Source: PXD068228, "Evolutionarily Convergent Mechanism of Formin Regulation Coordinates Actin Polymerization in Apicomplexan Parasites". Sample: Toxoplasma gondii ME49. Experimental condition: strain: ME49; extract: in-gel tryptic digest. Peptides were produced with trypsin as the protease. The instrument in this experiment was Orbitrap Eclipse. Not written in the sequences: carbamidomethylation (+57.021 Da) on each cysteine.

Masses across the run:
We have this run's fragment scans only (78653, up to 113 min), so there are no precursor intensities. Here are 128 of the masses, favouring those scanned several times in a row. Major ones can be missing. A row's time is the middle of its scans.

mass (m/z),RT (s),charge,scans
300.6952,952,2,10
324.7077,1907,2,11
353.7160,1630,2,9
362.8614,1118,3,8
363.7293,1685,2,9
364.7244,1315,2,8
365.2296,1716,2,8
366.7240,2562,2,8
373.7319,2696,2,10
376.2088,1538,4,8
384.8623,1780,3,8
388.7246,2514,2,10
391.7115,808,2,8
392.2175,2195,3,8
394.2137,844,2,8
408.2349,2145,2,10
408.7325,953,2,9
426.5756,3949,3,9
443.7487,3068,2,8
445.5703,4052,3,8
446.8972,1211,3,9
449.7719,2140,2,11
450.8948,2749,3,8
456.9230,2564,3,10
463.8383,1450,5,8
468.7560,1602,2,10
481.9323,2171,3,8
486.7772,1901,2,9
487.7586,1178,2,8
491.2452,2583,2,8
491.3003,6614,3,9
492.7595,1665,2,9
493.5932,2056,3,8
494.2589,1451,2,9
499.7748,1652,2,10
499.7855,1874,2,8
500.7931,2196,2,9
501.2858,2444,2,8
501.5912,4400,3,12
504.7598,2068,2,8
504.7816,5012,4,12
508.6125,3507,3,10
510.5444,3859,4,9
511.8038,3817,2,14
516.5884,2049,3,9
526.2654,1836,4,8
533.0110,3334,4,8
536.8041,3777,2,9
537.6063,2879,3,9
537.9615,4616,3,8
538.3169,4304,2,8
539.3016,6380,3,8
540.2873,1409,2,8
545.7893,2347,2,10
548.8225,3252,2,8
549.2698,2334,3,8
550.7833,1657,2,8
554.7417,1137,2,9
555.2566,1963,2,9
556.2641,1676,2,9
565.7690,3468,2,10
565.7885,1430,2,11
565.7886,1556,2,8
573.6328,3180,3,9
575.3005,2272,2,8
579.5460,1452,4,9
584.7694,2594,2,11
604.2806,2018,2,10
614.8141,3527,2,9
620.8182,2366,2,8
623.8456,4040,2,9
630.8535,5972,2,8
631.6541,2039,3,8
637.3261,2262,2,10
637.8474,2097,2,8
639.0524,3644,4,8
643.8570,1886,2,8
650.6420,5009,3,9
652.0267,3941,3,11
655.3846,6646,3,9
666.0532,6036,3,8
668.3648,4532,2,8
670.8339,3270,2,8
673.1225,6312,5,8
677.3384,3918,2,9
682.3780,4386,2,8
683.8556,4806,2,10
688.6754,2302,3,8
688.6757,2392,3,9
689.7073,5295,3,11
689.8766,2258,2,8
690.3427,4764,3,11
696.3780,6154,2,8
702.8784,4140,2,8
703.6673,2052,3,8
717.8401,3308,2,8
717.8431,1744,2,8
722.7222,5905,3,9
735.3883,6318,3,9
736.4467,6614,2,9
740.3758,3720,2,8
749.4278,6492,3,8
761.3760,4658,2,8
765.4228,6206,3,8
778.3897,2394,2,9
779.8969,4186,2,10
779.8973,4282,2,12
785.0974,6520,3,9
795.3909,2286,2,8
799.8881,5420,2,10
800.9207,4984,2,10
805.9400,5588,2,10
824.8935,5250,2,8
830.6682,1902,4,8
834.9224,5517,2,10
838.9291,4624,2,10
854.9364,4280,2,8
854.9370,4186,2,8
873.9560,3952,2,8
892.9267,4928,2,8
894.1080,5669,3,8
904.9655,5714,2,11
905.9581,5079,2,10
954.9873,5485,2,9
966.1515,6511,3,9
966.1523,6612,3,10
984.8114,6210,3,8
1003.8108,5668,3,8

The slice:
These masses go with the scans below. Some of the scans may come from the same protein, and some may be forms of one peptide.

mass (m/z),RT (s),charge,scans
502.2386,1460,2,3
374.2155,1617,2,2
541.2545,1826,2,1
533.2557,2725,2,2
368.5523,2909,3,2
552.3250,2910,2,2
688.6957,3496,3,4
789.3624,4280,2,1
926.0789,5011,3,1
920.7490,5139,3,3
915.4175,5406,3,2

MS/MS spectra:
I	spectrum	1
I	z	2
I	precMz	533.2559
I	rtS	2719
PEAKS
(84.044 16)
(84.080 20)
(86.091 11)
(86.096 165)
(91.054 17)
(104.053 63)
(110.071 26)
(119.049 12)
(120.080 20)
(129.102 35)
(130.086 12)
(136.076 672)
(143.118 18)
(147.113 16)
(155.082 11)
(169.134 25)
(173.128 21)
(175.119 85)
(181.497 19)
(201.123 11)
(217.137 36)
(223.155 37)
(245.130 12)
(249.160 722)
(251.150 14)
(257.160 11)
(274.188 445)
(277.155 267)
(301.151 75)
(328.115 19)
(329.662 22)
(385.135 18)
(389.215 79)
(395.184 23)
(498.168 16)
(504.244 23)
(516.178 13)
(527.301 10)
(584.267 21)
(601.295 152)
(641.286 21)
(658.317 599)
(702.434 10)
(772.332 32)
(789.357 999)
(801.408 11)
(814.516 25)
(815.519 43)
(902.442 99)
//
What each peak is: immonium L/I (86.10), immonium M (104.05), immonium Y (136.08), int. GP (155.08), y1 (175.12), int. LM-CO (217.14), int. LM (245.13), a2 (249.16), y2-NH3 (257.16), y2 (274.19), b2 (277.16), y5++ (301.15), int. PDD (328.12), y6++ (329.66), int. GPDD (385.14), y3 (389.22), y7++ (395.18), y4 (504.24), y5-NH3 (584.27), y5 (601.30), y6-NH3 (641.29), y6 (658.32), y7-NH3 (772.33), y7 (789.36), y8 (902.44)
Ranking:
#1 YLMGPDDVR (confidence 99%)
Source protein: Rhoptry neck protein RON8 (RON8, S8F1T4)

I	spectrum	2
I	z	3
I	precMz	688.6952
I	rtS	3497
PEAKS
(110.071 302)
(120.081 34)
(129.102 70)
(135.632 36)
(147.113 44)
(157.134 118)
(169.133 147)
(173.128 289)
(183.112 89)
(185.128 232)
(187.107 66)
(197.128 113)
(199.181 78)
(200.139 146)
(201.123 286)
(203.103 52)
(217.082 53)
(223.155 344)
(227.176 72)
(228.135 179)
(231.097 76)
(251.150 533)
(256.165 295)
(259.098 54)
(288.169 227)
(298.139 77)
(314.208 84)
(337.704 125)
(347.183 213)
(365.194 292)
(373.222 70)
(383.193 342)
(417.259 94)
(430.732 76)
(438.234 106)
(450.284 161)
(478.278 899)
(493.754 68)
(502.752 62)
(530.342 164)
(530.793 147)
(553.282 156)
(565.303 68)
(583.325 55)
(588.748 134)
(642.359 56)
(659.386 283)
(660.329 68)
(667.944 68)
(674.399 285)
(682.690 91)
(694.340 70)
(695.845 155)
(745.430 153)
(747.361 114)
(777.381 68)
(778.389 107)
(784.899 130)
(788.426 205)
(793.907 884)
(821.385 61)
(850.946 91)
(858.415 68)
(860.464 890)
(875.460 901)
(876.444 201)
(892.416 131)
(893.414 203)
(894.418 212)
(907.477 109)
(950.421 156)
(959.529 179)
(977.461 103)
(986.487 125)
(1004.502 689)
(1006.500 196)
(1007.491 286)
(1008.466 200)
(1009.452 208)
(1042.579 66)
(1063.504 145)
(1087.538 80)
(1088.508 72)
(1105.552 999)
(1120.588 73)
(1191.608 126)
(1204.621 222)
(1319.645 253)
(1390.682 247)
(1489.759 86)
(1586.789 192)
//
What each peak is: immonium H (110.07), y1-H2O (129.10), y1 (147.11), int. PV-CO (169.13), int. VT-CO (173.13), int. VT-H2O (183.11), int. PV (197.13), int. LN-CO (200.14), int. VT (201.12), int. TE-CO (203.10), int. ES (217.08), a2 (223.16), int. LN (228.14), int. TE (231.10), b2 (251.15), b5++ (288.17), b6++ (337.70), b3-H2O (347.18), b3 (365.19), b7++ (373.22), int. PVAD (383.19), y3 (417.26), b8++ (430.73), y7++ (438.23), a4 (450.28), b4 (478.28), y8-H2O++ (493.75), y8++ (502.75), y4 (530.34), b10++ (530.79), y9++ (553.28), y5-NH3 (642.36), y5 (659.39), y11++ (660.33), b6 (674.40), precursor-H2O+++ (682.69), b13-H2O++ (694.34), y12++ (695.85), b7 (745.43), y14-H2O++ (784.90), y6 (788.43), y14++ (793.91), b8 (860.46), y7 (875.46), y16++ (907.48), b9 (959.53), y8-H2O (986.49), y8 (1004.50), b10-H2O (1042.58), y9-H2O (1087.54), y9 (1105.55), y10 (1204.62), y11 (1319.65), y12 (1390.68), y13 (1489.76), y14 (1586.79)
Ranking:
#1 HLNIPVADVTESEELNRK (confidence 99%)
Source protein: Rhoptry neck protein RON8 (RON8, S8F1T4)

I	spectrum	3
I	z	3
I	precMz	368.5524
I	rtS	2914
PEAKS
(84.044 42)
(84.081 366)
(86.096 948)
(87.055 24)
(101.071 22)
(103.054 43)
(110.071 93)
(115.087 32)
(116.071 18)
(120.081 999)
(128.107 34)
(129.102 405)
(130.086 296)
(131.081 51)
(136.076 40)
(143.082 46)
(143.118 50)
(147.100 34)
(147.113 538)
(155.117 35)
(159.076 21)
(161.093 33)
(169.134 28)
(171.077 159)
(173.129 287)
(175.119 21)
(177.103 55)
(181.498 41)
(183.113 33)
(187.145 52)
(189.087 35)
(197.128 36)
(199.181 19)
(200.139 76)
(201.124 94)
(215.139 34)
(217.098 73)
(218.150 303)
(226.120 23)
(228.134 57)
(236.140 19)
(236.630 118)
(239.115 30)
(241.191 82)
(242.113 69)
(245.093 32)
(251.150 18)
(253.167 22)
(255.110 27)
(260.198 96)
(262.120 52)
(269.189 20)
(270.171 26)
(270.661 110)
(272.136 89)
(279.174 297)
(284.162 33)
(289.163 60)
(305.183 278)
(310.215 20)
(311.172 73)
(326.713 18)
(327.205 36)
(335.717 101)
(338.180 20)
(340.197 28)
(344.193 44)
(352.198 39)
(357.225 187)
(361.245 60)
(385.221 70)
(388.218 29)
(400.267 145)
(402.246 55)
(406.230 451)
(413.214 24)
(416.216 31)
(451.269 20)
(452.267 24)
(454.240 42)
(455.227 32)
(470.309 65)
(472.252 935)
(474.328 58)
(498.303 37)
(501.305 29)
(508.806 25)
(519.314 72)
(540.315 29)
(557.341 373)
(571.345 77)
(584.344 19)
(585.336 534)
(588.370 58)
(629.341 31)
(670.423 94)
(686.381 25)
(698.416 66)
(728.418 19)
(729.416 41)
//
What each peak is: immonium K-NH3 (84.08), immonium L/I (86.10), y1-H2O (129.10), y1-NH3 (130.09), int. SA-CO (131.08), y1 (147.11), int. SA (159.08), int. TS-CO (161.09), int. TS-H2O (171.08), a2 (173.13), b2-H2O (183.11), int. LT-CO (187.15), int. TS (189.09), int. LT-H2O (197.13), y2-H2O (200.14), b2 (201.12), int. LT (215.14), y2 (218.15), b4++ (236.63), int. RD (272.14), y3 (305.18), b3-NH3 (340.20), b3 (357.23), int. IRD (385.22), y4-H2O (388.22), y4 (406.23), y8++ (452.27), b4-H2O (454.24), b4-NH3 (455.23), b4 (472.25), int. IRDL (498.30), y5-H2O (501.31), y9++ (508.81), y5 (519.31), a5 (557.34), b5 (585.34), a6 (670.42), b6 (698.42), y7-H2O (729.42)
Ranking:
#1 SIRDLLTSAK (confidence 99%)
Source protein: Rhoptry neck protein RON8 (RON8, S8F1T4)

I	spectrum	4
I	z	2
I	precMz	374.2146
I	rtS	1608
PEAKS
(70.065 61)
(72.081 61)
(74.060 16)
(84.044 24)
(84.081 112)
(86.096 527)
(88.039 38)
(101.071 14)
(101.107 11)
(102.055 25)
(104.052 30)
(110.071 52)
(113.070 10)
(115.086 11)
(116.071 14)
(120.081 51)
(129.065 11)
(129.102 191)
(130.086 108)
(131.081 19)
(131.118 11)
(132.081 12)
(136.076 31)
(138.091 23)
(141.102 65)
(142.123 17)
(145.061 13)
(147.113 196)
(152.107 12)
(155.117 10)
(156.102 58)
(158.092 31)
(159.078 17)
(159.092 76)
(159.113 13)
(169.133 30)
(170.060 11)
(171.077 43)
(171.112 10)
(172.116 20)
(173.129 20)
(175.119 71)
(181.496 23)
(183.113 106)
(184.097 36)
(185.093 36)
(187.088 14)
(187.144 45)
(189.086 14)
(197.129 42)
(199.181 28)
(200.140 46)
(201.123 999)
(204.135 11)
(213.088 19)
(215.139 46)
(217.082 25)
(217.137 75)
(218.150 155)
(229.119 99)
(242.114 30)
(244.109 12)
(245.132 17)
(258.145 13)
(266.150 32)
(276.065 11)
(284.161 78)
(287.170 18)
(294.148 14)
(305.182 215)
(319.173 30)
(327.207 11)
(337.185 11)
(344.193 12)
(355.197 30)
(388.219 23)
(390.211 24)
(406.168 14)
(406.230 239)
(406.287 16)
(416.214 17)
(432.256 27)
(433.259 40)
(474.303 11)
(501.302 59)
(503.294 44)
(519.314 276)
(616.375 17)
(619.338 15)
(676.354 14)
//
Compared with scan 3, the neutral mass is about 356.22 Da lighter. Shared peaks include scan 3's y1, y2, y3, y4 and y5. Shifted by that mass: scan 3's b5 to 229.12 (b2 here).
What each peak is: immonium T (74.06), immonium K-NH3 (84.08), immonium L/I (86.10), a1 (88.04), immonium K (101.11), y1-H2O (129.10), y1-NH3 (130.09), int. SA-CO (131.08), y1 (147.11), int. SA (159.08), int. TS-H2O (171.08), int. LT-CO (187.14), int. TS (189.09), int. LT-H2O (197.13), y2-H2O (200.14), a2 (201.12), int. LT (215.14), y2 (218.15), b2 (229.12), y3-H2O (287.17), y3 (305.18), y4-H2O (388.22), y4 (406.23), y5-H2O (501.30), y5 (519.31)
Ranking:
#1 DLLTSAK (confidence 95%)
Source protein: Rhoptry neck protein RON8 (RON8, S8F1T4)

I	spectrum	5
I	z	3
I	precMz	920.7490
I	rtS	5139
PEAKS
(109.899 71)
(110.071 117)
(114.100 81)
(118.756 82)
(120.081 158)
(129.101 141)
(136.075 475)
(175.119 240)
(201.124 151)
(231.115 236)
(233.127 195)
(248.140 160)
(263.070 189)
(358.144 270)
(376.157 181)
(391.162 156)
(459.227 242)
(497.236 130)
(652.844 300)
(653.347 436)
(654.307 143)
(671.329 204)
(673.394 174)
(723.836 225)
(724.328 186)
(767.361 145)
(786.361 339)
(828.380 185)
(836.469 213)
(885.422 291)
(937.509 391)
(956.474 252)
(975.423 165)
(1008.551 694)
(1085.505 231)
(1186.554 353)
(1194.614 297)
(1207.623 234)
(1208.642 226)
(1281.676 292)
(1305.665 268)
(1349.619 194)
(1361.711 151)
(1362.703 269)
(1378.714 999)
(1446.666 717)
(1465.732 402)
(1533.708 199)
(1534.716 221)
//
What each peak is: immonium H (110.07), immonium F (120.08), y1-H2O (129.10), immonium Y (136.08), a2 (248.14), int. LDM[+15.9949] (376.16), b3 (391.16), y5-NH3 (654.31), y5 (671.33), y12++ (723.84), y13++ (767.36), y6 (786.36), b7-H2O (828.38), y7 (885.42), y8 (956.47), b8-H2O (975.42), y9 (1085.51), y10 (1186.55), y11 (1349.62), y12 (1446.67), y13 (1533.71), y13 13C (1534.72)
Ranking:
#1 QFDINLDM[+15.9949]YASPYTEAVDQQHMK (confidence 90%)
Source protein: Rhoptry neck protein RON8 (RON8, S8F1T4)

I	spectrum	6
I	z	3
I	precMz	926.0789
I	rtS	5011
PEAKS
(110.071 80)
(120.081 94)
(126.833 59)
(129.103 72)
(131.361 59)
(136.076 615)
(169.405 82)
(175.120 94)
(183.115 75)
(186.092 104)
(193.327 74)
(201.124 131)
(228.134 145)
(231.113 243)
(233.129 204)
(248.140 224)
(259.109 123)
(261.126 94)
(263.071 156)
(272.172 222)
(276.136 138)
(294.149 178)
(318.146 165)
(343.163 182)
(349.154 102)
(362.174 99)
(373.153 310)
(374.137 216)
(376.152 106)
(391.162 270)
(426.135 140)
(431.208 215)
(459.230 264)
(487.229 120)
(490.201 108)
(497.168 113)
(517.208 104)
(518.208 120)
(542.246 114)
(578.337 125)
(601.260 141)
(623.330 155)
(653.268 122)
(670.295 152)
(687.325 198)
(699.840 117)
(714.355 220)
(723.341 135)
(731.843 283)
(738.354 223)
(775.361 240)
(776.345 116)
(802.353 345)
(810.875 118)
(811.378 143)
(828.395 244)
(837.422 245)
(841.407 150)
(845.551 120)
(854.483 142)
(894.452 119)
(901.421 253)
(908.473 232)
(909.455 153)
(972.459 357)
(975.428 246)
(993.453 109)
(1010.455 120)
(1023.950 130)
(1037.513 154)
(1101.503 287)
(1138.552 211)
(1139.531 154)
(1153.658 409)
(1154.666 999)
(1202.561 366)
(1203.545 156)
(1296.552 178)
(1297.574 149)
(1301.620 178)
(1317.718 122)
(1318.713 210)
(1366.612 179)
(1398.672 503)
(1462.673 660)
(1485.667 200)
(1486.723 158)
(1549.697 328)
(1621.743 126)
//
Against scan 5, this peptide measures about 15.99 Da heavier. Shared peaks include scan 5's b3. Moved by the same mass: scan 5's y5 to 687.33, y6 to 802.35, y7 to 901.42, y8 to 972.46, y9 to 1101.50.
What each peak is: immonium H (110.07), immonium F (120.08), y1-H2O (129.10), immonium Y (136.08), int. IN (228.13), int. PY-CO (233.13), a2 (248.14), b2-NH3 (259.11), int. PY (261.13), int. DM[+15.9949] (263.07), b2 (276.14), y2 (294.15), int. DIN (343.16), int. PYT (362.17), b3-H2O (373.15), b3-NH3 (374.14), int. LDM[+15.9949] (376.15), b3 (391.16), int. DM[+15.9949]Y (426.14), y3 (431.21), int. NLDM[+15.9949] (490.20), int. DM[+15.9949]YA (497.17), y4-NH3 (542.25), b5-NH3 (601.26), y5-CH4SO (623.33), y5-NH3 (670.30), y5 (687.33), y12-CH4SO++ (699.84), b6-NH3 (714.36), y12++ (731.84), y6-CH4SO (738.35), y13++ (775.36), y6 (802.35), y14++ (810.88), y14++ 13C (811.38), b7-H2O (828.40), y7-CH4SO (837.42), y7 (901.42), y8 (972.46), b8-H2O (975.43), b8 (993.45), y9 (1101.50), y10-CH4SO (1138.55), y10 (1202.56), b11-H2O (1296.55), y11-CH4SO (1301.62), y12-CH4SO (1398.67), y12 (1462.67), y13 (1549.70)
Ranking:
#1 QFDINLDM[+15.9949]YASPYTEAVDQQHM[+15.9949]K (confidence 99%)
Source protein: Rhoptry neck protein RON8 (RON8, S8F1T4)

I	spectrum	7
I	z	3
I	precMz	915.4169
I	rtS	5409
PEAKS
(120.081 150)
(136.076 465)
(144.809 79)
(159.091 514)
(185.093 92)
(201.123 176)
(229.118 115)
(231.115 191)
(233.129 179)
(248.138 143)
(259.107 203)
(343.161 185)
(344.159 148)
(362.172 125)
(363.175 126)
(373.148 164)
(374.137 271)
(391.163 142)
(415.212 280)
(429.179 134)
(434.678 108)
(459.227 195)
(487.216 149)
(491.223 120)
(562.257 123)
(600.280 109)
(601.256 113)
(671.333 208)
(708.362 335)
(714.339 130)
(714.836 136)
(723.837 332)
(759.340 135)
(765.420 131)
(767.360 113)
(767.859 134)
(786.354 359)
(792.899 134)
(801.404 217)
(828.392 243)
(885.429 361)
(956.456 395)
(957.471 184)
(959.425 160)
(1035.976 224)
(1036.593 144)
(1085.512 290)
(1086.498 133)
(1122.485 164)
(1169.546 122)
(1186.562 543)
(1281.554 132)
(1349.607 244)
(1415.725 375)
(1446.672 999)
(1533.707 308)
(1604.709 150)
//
Compared with scan 5, the neutral mass is about 16.00 Da lighter. The peaks in common include that scan's y8, y9, y10, y11, y12, y12++, y13 and y13++.
What each peak is: immonium F (120.08), immonium Y (136.08), int. SP (185.09), int. DI-CO (201.12), int. DI (229.12), a2 (248.14), b2-NH3 (259.11), int. DIN (343.16), int. PYT-H2O (344.16), int. PYT (362.17), b3-H2O (373.15), b3-NH3 (374.14), b3 (391.16), y3 (415.21), b4-NH3 (487.22), b5-H2O (600.28), b5-NH3 (601.26), y5 (671.33), b6-NH3 (714.34), y12-H2O++ (714.84), y12++ (723.84), y13++ (767.36), y13++ 13C (767.86), y6 (786.35), b7-H2O (828.39), y7 (885.43), y8 (956.46), b8-H2O (959.43), y9 (1085.51), b9-H2O (1122.49), y10-NH3 (1169.55), y10 (1186.56), b11-NH3 (1281.55), y11 (1349.61), y12 (1446.67), y13 (1533.71), y14 (1604.71)
Ranking:
#1 QFDINLDMYASPYTEAVDQQHMK (confidence 99%)
Source protein: Rhoptry neck protein RON8 (RON8, S8F1T4)

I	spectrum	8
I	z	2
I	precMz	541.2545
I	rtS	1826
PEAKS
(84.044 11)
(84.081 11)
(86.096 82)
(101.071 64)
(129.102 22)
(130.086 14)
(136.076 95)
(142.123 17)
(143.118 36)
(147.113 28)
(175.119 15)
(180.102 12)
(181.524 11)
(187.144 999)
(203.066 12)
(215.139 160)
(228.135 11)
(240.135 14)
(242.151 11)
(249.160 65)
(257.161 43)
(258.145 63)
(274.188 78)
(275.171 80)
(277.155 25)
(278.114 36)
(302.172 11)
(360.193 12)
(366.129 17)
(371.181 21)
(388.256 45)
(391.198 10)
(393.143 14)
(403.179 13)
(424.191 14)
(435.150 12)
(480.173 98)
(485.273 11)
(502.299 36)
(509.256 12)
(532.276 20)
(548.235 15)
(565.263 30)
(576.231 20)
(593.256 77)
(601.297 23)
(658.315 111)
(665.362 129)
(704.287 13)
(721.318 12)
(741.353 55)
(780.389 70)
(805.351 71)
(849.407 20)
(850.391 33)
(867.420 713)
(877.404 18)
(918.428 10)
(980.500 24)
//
Compared with scan 1, this peptide measures about 16.00 Da heavier. Shared peaks include that scan's b2, y1, y2, y5 and y6. Shifted by that mass, divided by the ion's charge: scan 1's y7 to 805.35, y7++ to 403.18, y8 to 918.43.
What each peak is: immonium L/I (86.10), immonium Y (136.08), y1 (175.12), a2 (249.16), y2-NH3 (257.16), y2 (274.19), b2 (277.16), b3-CH4SO (360.19), y7-CH4SO++ (371.18), y7++ (403.18), b3 (424.19), precursor-CH4SO++ (509.26), y5 (601.30), y6 (658.32), y7-CH4SO (741.35), y7 (805.35), y8 (918.43)
Ranking:
#1 YLM[+15.9949]GPDDVR (confidence 99%)
Source protein: Rhoptry neck protein RON8 (RON8, S8F1T4)

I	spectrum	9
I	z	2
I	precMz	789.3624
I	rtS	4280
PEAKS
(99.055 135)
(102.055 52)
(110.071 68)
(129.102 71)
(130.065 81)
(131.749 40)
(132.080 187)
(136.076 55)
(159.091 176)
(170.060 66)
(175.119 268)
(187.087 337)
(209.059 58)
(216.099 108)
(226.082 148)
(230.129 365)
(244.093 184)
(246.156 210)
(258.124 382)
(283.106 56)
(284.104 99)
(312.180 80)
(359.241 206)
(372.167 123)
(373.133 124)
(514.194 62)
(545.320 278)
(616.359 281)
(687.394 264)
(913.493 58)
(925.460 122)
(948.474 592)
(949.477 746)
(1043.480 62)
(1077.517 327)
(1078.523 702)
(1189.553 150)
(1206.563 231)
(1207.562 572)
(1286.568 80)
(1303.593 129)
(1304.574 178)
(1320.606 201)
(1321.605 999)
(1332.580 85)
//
What each peak is: immonium E (102.06), immonium W (159.09), y1 (175.12), int. NE-CO (216.10), int. NE-H2O (226.08), a2 (230.13), int. NE (244.09), y2 (246.16), b2 (258.12), y3 (359.24), b3 (372.17), int. NEE (373.13), y4 (545.32), y5 (616.36), y6 (687.39), y8 (948.47), y9 (1077.52), y10 (1206.56), a11 (1304.57), y11 (1320.61), b11 (1332.58)
Ranking:
#1 AWNEECTAAWIAR (confidence 99%)
Source protein: Rhoptry neck protein RON8 (RON8, S8F1T4)

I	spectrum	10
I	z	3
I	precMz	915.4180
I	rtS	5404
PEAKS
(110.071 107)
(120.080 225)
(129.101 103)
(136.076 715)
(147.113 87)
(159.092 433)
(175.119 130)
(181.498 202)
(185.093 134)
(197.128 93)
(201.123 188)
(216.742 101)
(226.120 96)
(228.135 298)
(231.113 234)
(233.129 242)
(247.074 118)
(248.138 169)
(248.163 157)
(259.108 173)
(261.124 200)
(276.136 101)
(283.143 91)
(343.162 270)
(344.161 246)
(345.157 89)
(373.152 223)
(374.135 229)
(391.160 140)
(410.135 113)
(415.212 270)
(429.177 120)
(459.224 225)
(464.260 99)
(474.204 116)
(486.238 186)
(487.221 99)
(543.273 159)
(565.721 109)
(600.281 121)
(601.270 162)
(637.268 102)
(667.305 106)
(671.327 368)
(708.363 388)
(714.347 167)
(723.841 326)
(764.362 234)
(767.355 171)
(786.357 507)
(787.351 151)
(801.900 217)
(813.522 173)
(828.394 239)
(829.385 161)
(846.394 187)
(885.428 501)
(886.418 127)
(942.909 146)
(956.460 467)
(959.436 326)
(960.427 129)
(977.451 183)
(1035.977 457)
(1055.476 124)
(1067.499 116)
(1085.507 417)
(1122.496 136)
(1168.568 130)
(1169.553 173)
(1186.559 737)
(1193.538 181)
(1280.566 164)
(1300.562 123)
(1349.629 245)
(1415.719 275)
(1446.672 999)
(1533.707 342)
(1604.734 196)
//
Same precursor as scan 7 and at about the same time. Recurring here: scan 7's y9, y10, y11, y12, y12++, y13, y13++ and y14.
What each peak is: immonium H (110.07), immonium F (120.08), y1-H2O (129.10), immonium Y (136.08), y1 (147.11), int. SP (185.09), int. IN (228.14), int. DM (247.07), a2 (248.14), b2-NH3 (259.11), y2-NH3 (261.12), b2 (276.14), int. DIN (343.16), b3-H2O (373.15), b3-NH3 (374.14), b3 (391.16), y3 (415.21), int. NLDM (474.20), b4-H2O (486.24), b4-NH3 (487.22), y4 (543.27), b5-H2O (600.28), b5-NH3 (601.27), y5 (671.33), b6-NH3 (714.35), y12++ (723.84), y13++ (767.36), y6 (786.36), b7-H2O (828.39), b7-NH3 (829.39), b7 (846.39), y7 (885.43), y8 (956.46), b8-H2O (959.44), b8-NH3 (960.43), b8 (977.45), y18-NH3++ (1055.48), y9-H2O (1067.50), y9 (1085.51), b9-H2O (1122.50), y10 (1186.56), b10-H2O (1193.54), b11-H2O (1280.57), y11 (1349.63), y12 (1446.67), y13 (1533.71), y14 (1604.73)
Ranking:
#1 QFDINLDMYASPYTEAVDQQHMK (confidence 99%)
Source protein: Rhoptry neck protein RON8 (RON8, S8F1T4)

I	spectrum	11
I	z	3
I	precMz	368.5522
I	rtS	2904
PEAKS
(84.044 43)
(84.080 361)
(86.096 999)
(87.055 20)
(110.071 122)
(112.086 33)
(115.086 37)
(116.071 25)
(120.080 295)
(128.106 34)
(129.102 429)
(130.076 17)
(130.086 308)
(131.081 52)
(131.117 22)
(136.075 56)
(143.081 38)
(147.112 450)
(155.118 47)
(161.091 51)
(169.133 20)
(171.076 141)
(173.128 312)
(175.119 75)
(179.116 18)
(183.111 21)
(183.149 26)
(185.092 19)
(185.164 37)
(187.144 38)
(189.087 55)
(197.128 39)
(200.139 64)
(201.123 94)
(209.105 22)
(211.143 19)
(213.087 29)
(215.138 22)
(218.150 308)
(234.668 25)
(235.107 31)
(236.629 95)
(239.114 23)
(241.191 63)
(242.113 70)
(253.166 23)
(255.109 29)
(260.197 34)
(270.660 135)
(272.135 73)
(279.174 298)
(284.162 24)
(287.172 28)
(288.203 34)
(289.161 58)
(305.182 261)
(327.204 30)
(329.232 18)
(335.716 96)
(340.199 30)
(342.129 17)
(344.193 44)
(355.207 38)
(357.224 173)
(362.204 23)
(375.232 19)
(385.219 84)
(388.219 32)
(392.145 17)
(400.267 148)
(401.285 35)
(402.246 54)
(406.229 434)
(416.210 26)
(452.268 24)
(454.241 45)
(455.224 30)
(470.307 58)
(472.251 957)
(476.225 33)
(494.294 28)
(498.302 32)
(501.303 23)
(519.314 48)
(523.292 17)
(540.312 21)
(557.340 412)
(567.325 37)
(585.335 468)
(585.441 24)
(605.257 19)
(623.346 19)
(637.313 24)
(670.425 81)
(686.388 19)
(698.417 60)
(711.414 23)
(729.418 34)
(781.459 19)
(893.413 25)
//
The same precursor as scan 3 and at about the same time. The peaks in common include that scan's b5, b6, y1, y2, y3, y4, y5 and y8++.
What each peak is: immonium K-NH3 (84.08), immonium L/I (86.10), immonium R-NH3 (112.09), y1-H2O (129.10), y1-NH3 (130.09), y1 (147.11), int. TS-CO (161.09), int. TS-H2O (171.08), a2 (173.13), b3++ (179.12), b2-H2O (183.11), int. LT-CO (187.14), int. TS (189.09), int. LT-H2O (197.13), y2-H2O (200.14), b2 (201.12), int. LT (215.14), y2 (218.15), b4++ (236.63), int. RD (272.14), y3-H2O (287.17), y3 (305.18), a3 (329.23), b3-NH3 (340.20), b3 (357.22), int. IRD (385.22), y4-H2O (388.22), y4 (406.23), y8++ (452.27), b4-H2O (454.24), b4-NH3 (455.22), b4 (472.25), int. IRDL (498.30), y5-H2O (501.30), y5 (519.31), a5 (557.34), b5-H2O (567.33), b5 (585.34), a6 (670.43), b6 (698.42), y7-H2O (729.42), b7-H2O (781.46)
Ranking:
#1 SIRDLLTSAK (confidence 99%)
Source protein: Rhoptry neck protein RON8 (RON8, S8F1T4)

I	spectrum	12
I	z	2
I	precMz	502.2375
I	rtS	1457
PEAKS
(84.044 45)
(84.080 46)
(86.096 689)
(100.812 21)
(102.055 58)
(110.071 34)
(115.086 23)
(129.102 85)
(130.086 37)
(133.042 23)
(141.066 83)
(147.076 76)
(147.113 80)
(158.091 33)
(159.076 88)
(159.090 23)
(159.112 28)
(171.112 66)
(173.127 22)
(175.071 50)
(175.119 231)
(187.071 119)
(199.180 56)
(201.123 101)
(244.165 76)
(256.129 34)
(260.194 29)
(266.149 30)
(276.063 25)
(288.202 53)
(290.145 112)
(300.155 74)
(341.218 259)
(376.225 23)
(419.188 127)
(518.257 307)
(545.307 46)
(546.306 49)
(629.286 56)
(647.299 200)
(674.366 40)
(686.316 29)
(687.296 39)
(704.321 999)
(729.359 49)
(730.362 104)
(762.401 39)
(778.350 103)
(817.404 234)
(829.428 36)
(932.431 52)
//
What each peak is: immonium E-H2O (84.04), immonium L/I (86.10), immonium E (102.06), y1-NH3 (158.09), a2 (159.08), int. LG (171.11), y1 (175.12), b2 (187.07), y2 (290.15), b3 (300.16), y3 (419.19), y4 (518.26), y5-H2O (629.29), y5 (647.30), y6-H2O (686.32), y6-NH3 (687.30), y6 (704.32), y7 (817.40), y8 (932.43)
Ranking:
#1 ADLGEVEDR (confidence 99%)
Source protein: Rhoptry neck protein RON8 (RON8, S8F1T4)

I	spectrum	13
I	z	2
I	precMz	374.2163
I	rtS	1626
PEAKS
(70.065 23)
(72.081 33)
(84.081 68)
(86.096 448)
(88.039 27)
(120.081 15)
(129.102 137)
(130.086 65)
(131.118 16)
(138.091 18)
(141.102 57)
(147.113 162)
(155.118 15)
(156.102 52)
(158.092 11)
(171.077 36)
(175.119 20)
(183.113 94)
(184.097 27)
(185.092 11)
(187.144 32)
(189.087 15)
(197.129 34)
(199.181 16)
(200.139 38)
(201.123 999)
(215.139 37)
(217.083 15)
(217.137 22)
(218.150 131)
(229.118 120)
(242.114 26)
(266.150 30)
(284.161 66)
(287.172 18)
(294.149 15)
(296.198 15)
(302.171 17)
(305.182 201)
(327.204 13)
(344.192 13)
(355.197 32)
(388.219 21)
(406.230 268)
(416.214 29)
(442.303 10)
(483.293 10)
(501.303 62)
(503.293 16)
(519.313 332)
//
The same precursor as scan 4 and at about the same time. Shared peaks include that scan's b2, y1, y2, y3, y4 and y5.
What each peak is: immonium K-NH3 (84.08), immonium L/I (86.10), a1 (88.04), y1-H2O (129.10), y1-NH3 (130.09), y1 (147.11), int. TS-H2O (171.08), int. LT-CO (187.14), int. TS (189.09), int. LT-H2O (197.13), y2-H2O (200.14), a2 (201.12), int. LT (215.14), y2 (218.15), b2 (229.12), int. LTS-H2O (284.16), y3-H2O (287.17), int. LTS (302.17), y3 (305.18), y4-H2O (388.22), y4 (406.23), y5-H2O (501.30), y5 (519.31)
Ranking:
#1 DLLTSAK (confidence 99%)
Source protein: Rhoptry neck protein RON8 (RON8, S8F1T4)

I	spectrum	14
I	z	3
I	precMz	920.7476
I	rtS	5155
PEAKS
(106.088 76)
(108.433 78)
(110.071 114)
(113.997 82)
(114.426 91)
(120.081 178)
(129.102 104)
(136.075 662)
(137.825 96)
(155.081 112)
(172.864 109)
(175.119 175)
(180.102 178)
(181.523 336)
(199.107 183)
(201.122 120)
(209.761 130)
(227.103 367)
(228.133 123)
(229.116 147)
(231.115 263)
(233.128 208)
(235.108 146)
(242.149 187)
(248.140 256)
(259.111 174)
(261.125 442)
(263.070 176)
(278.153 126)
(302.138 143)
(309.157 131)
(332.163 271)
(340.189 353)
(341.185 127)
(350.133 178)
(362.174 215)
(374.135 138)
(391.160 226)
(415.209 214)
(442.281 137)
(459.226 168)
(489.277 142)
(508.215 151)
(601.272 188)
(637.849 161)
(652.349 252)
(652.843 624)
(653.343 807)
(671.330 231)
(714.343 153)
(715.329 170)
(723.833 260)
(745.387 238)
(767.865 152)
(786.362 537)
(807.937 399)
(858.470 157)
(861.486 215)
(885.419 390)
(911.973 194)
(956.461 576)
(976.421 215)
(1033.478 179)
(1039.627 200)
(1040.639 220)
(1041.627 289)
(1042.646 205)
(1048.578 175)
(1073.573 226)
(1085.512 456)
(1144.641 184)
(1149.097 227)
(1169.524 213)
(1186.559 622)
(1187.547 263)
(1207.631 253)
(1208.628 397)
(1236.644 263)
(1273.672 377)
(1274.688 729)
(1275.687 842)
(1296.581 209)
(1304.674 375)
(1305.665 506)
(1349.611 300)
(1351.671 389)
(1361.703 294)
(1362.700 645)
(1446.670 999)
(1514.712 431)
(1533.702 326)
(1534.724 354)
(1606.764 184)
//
Same precursor as scan 5 and at about the same time. Recurring here: scan 5's y7, y8, y9, y10, y11, y12, y12++ and y13.
What each peak is: immonium H (110.07), immonium F (120.08), y1-H2O (129.10), immonium Y (136.08), a2 (248.14), b2-NH3 (259.11), y2-NH3 (261.13), y2 (278.15), int. PYT (362.17), b3-NH3 (374.14), b3 (391.16), y3 (415.21), b5-NH3 (601.27), y5 (671.33), b6-NH3 (714.34), y12-NH3++ (715.33), y12++ (723.83), y6 (786.36), y7 (885.42), y8 (956.46), b8-NH3 (976.42), y9 (1085.51), y10-NH3 (1169.52), y10 (1186.56), b11-H2O (1296.58), y11 (1349.61), y12 (1446.67), y13 (1533.70)
Ranking:
#1 QFDINLDM[+15.9949]YASPYTEAVDQQHMK (confidence 99%)
Source protein: Rhoptry neck protein RON8 (RON8, S8F1T4)

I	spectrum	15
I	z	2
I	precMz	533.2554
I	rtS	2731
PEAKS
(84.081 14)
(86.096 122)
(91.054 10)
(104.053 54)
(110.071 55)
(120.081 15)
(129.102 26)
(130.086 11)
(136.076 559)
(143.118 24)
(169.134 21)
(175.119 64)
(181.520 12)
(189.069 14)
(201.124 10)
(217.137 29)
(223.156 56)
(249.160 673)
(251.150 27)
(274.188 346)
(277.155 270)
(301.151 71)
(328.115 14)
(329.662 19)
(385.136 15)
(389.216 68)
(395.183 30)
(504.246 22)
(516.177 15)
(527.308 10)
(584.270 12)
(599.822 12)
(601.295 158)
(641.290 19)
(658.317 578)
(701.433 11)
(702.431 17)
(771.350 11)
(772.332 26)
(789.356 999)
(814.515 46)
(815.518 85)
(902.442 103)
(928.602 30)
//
Same precursor as scan 1 and at about the same time. The peaks in common include scan 1's y4, y5, y5++, y6, y6++, y7, y7++ and y8.
What each peak is: immonium L/I (86.10), immonium M (104.05), immonium Y (136.08), y1 (175.12), int. MG (189.07), a2 (249.16), y2 (274.19), b2 (277.16), y5++ (301.15), int. PDD (328.12), y6++ (329.66), int. GPDD (385.14), y3 (389.22), y7++ (395.18), y4 (504.25), y5-NH3 (584.27), y5 (601.30), y6-NH3 (641.29), y6 (658.32), y7-H2O (771.35), y7-NH3 (772.33), y7 (789.36), y8 (902.44)
Ranking:
#1 YLMGPDDVR (confidence 99%)
Source protein: Rhoptry neck protein RON8 (RON8, S8F1T4)

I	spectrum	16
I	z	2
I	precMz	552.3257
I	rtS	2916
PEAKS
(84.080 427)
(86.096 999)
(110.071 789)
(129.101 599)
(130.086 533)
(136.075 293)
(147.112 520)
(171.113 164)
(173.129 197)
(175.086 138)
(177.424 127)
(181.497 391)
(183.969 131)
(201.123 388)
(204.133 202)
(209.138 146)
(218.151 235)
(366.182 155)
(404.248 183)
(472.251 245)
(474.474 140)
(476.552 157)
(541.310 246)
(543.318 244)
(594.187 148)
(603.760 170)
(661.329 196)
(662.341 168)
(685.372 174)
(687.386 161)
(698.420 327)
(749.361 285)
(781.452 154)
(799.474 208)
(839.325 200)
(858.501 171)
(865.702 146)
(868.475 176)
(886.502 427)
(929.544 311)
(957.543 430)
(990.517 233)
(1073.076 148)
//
Same neutral mass as scan 3, in a different charge state and at about the same time. Shared peaks include scan 3's b2, b4, b6, y1 and y2.
What each peak is: immonium K-NH3 (84.08), immonium L/I (86.10), y1-H2O (129.10), y1-NH3 (130.09), y1 (147.11), a2 (173.13), b2 (201.12), y2 (218.15), b4 (472.25), precursor-H2O++ (543.32), b6 (698.42), b7-H2O (781.45), b7 (799.47), a8 (858.50), b8 (886.50), a9 (929.54), b9 (957.54)
Ranking:
#1 SIRDLLTSAK (confidence 99%)
Source protein: Rhoptry neck protein RON8 (RON8, S8F1T4)

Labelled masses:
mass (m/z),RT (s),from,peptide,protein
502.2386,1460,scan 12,ADLGEVEDR,RON8
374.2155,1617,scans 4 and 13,DLLTSAK,RON8
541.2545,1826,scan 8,YLM[+15.9949]GPDDVR,RON8
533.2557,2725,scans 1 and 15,YLMGPDDVR,RON8
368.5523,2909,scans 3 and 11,SIRDLLTSAK,RON8
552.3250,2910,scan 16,SIRDLLTSAK,RON8
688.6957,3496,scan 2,HLNIPVADVTESEELNRK,RON8
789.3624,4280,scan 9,AWNEECTAAWIAR,RON8
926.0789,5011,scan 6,QFDINLDM[+15.9949]YASPYTEAVDQQHM[+15.9949]K,RON8
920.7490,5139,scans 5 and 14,QFDINLDM[+15.9949]YASPYTEAVDQQHMK,RON8
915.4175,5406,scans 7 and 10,QFDINLDMYASPYTEAVDQQHMK,RON8

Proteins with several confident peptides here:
- Scans 1, 2, 3, 4, 5, 6, 7, 8, 9, 10, 11, 12, 13, 14, 15 and 16: 7 peptides of Rhoptry neck protein RON8 (RON8, S8F1T4). These scans cover residues 950-972, 1020-1050, 1053-1062 and 1075-1092 of its 2980 residues.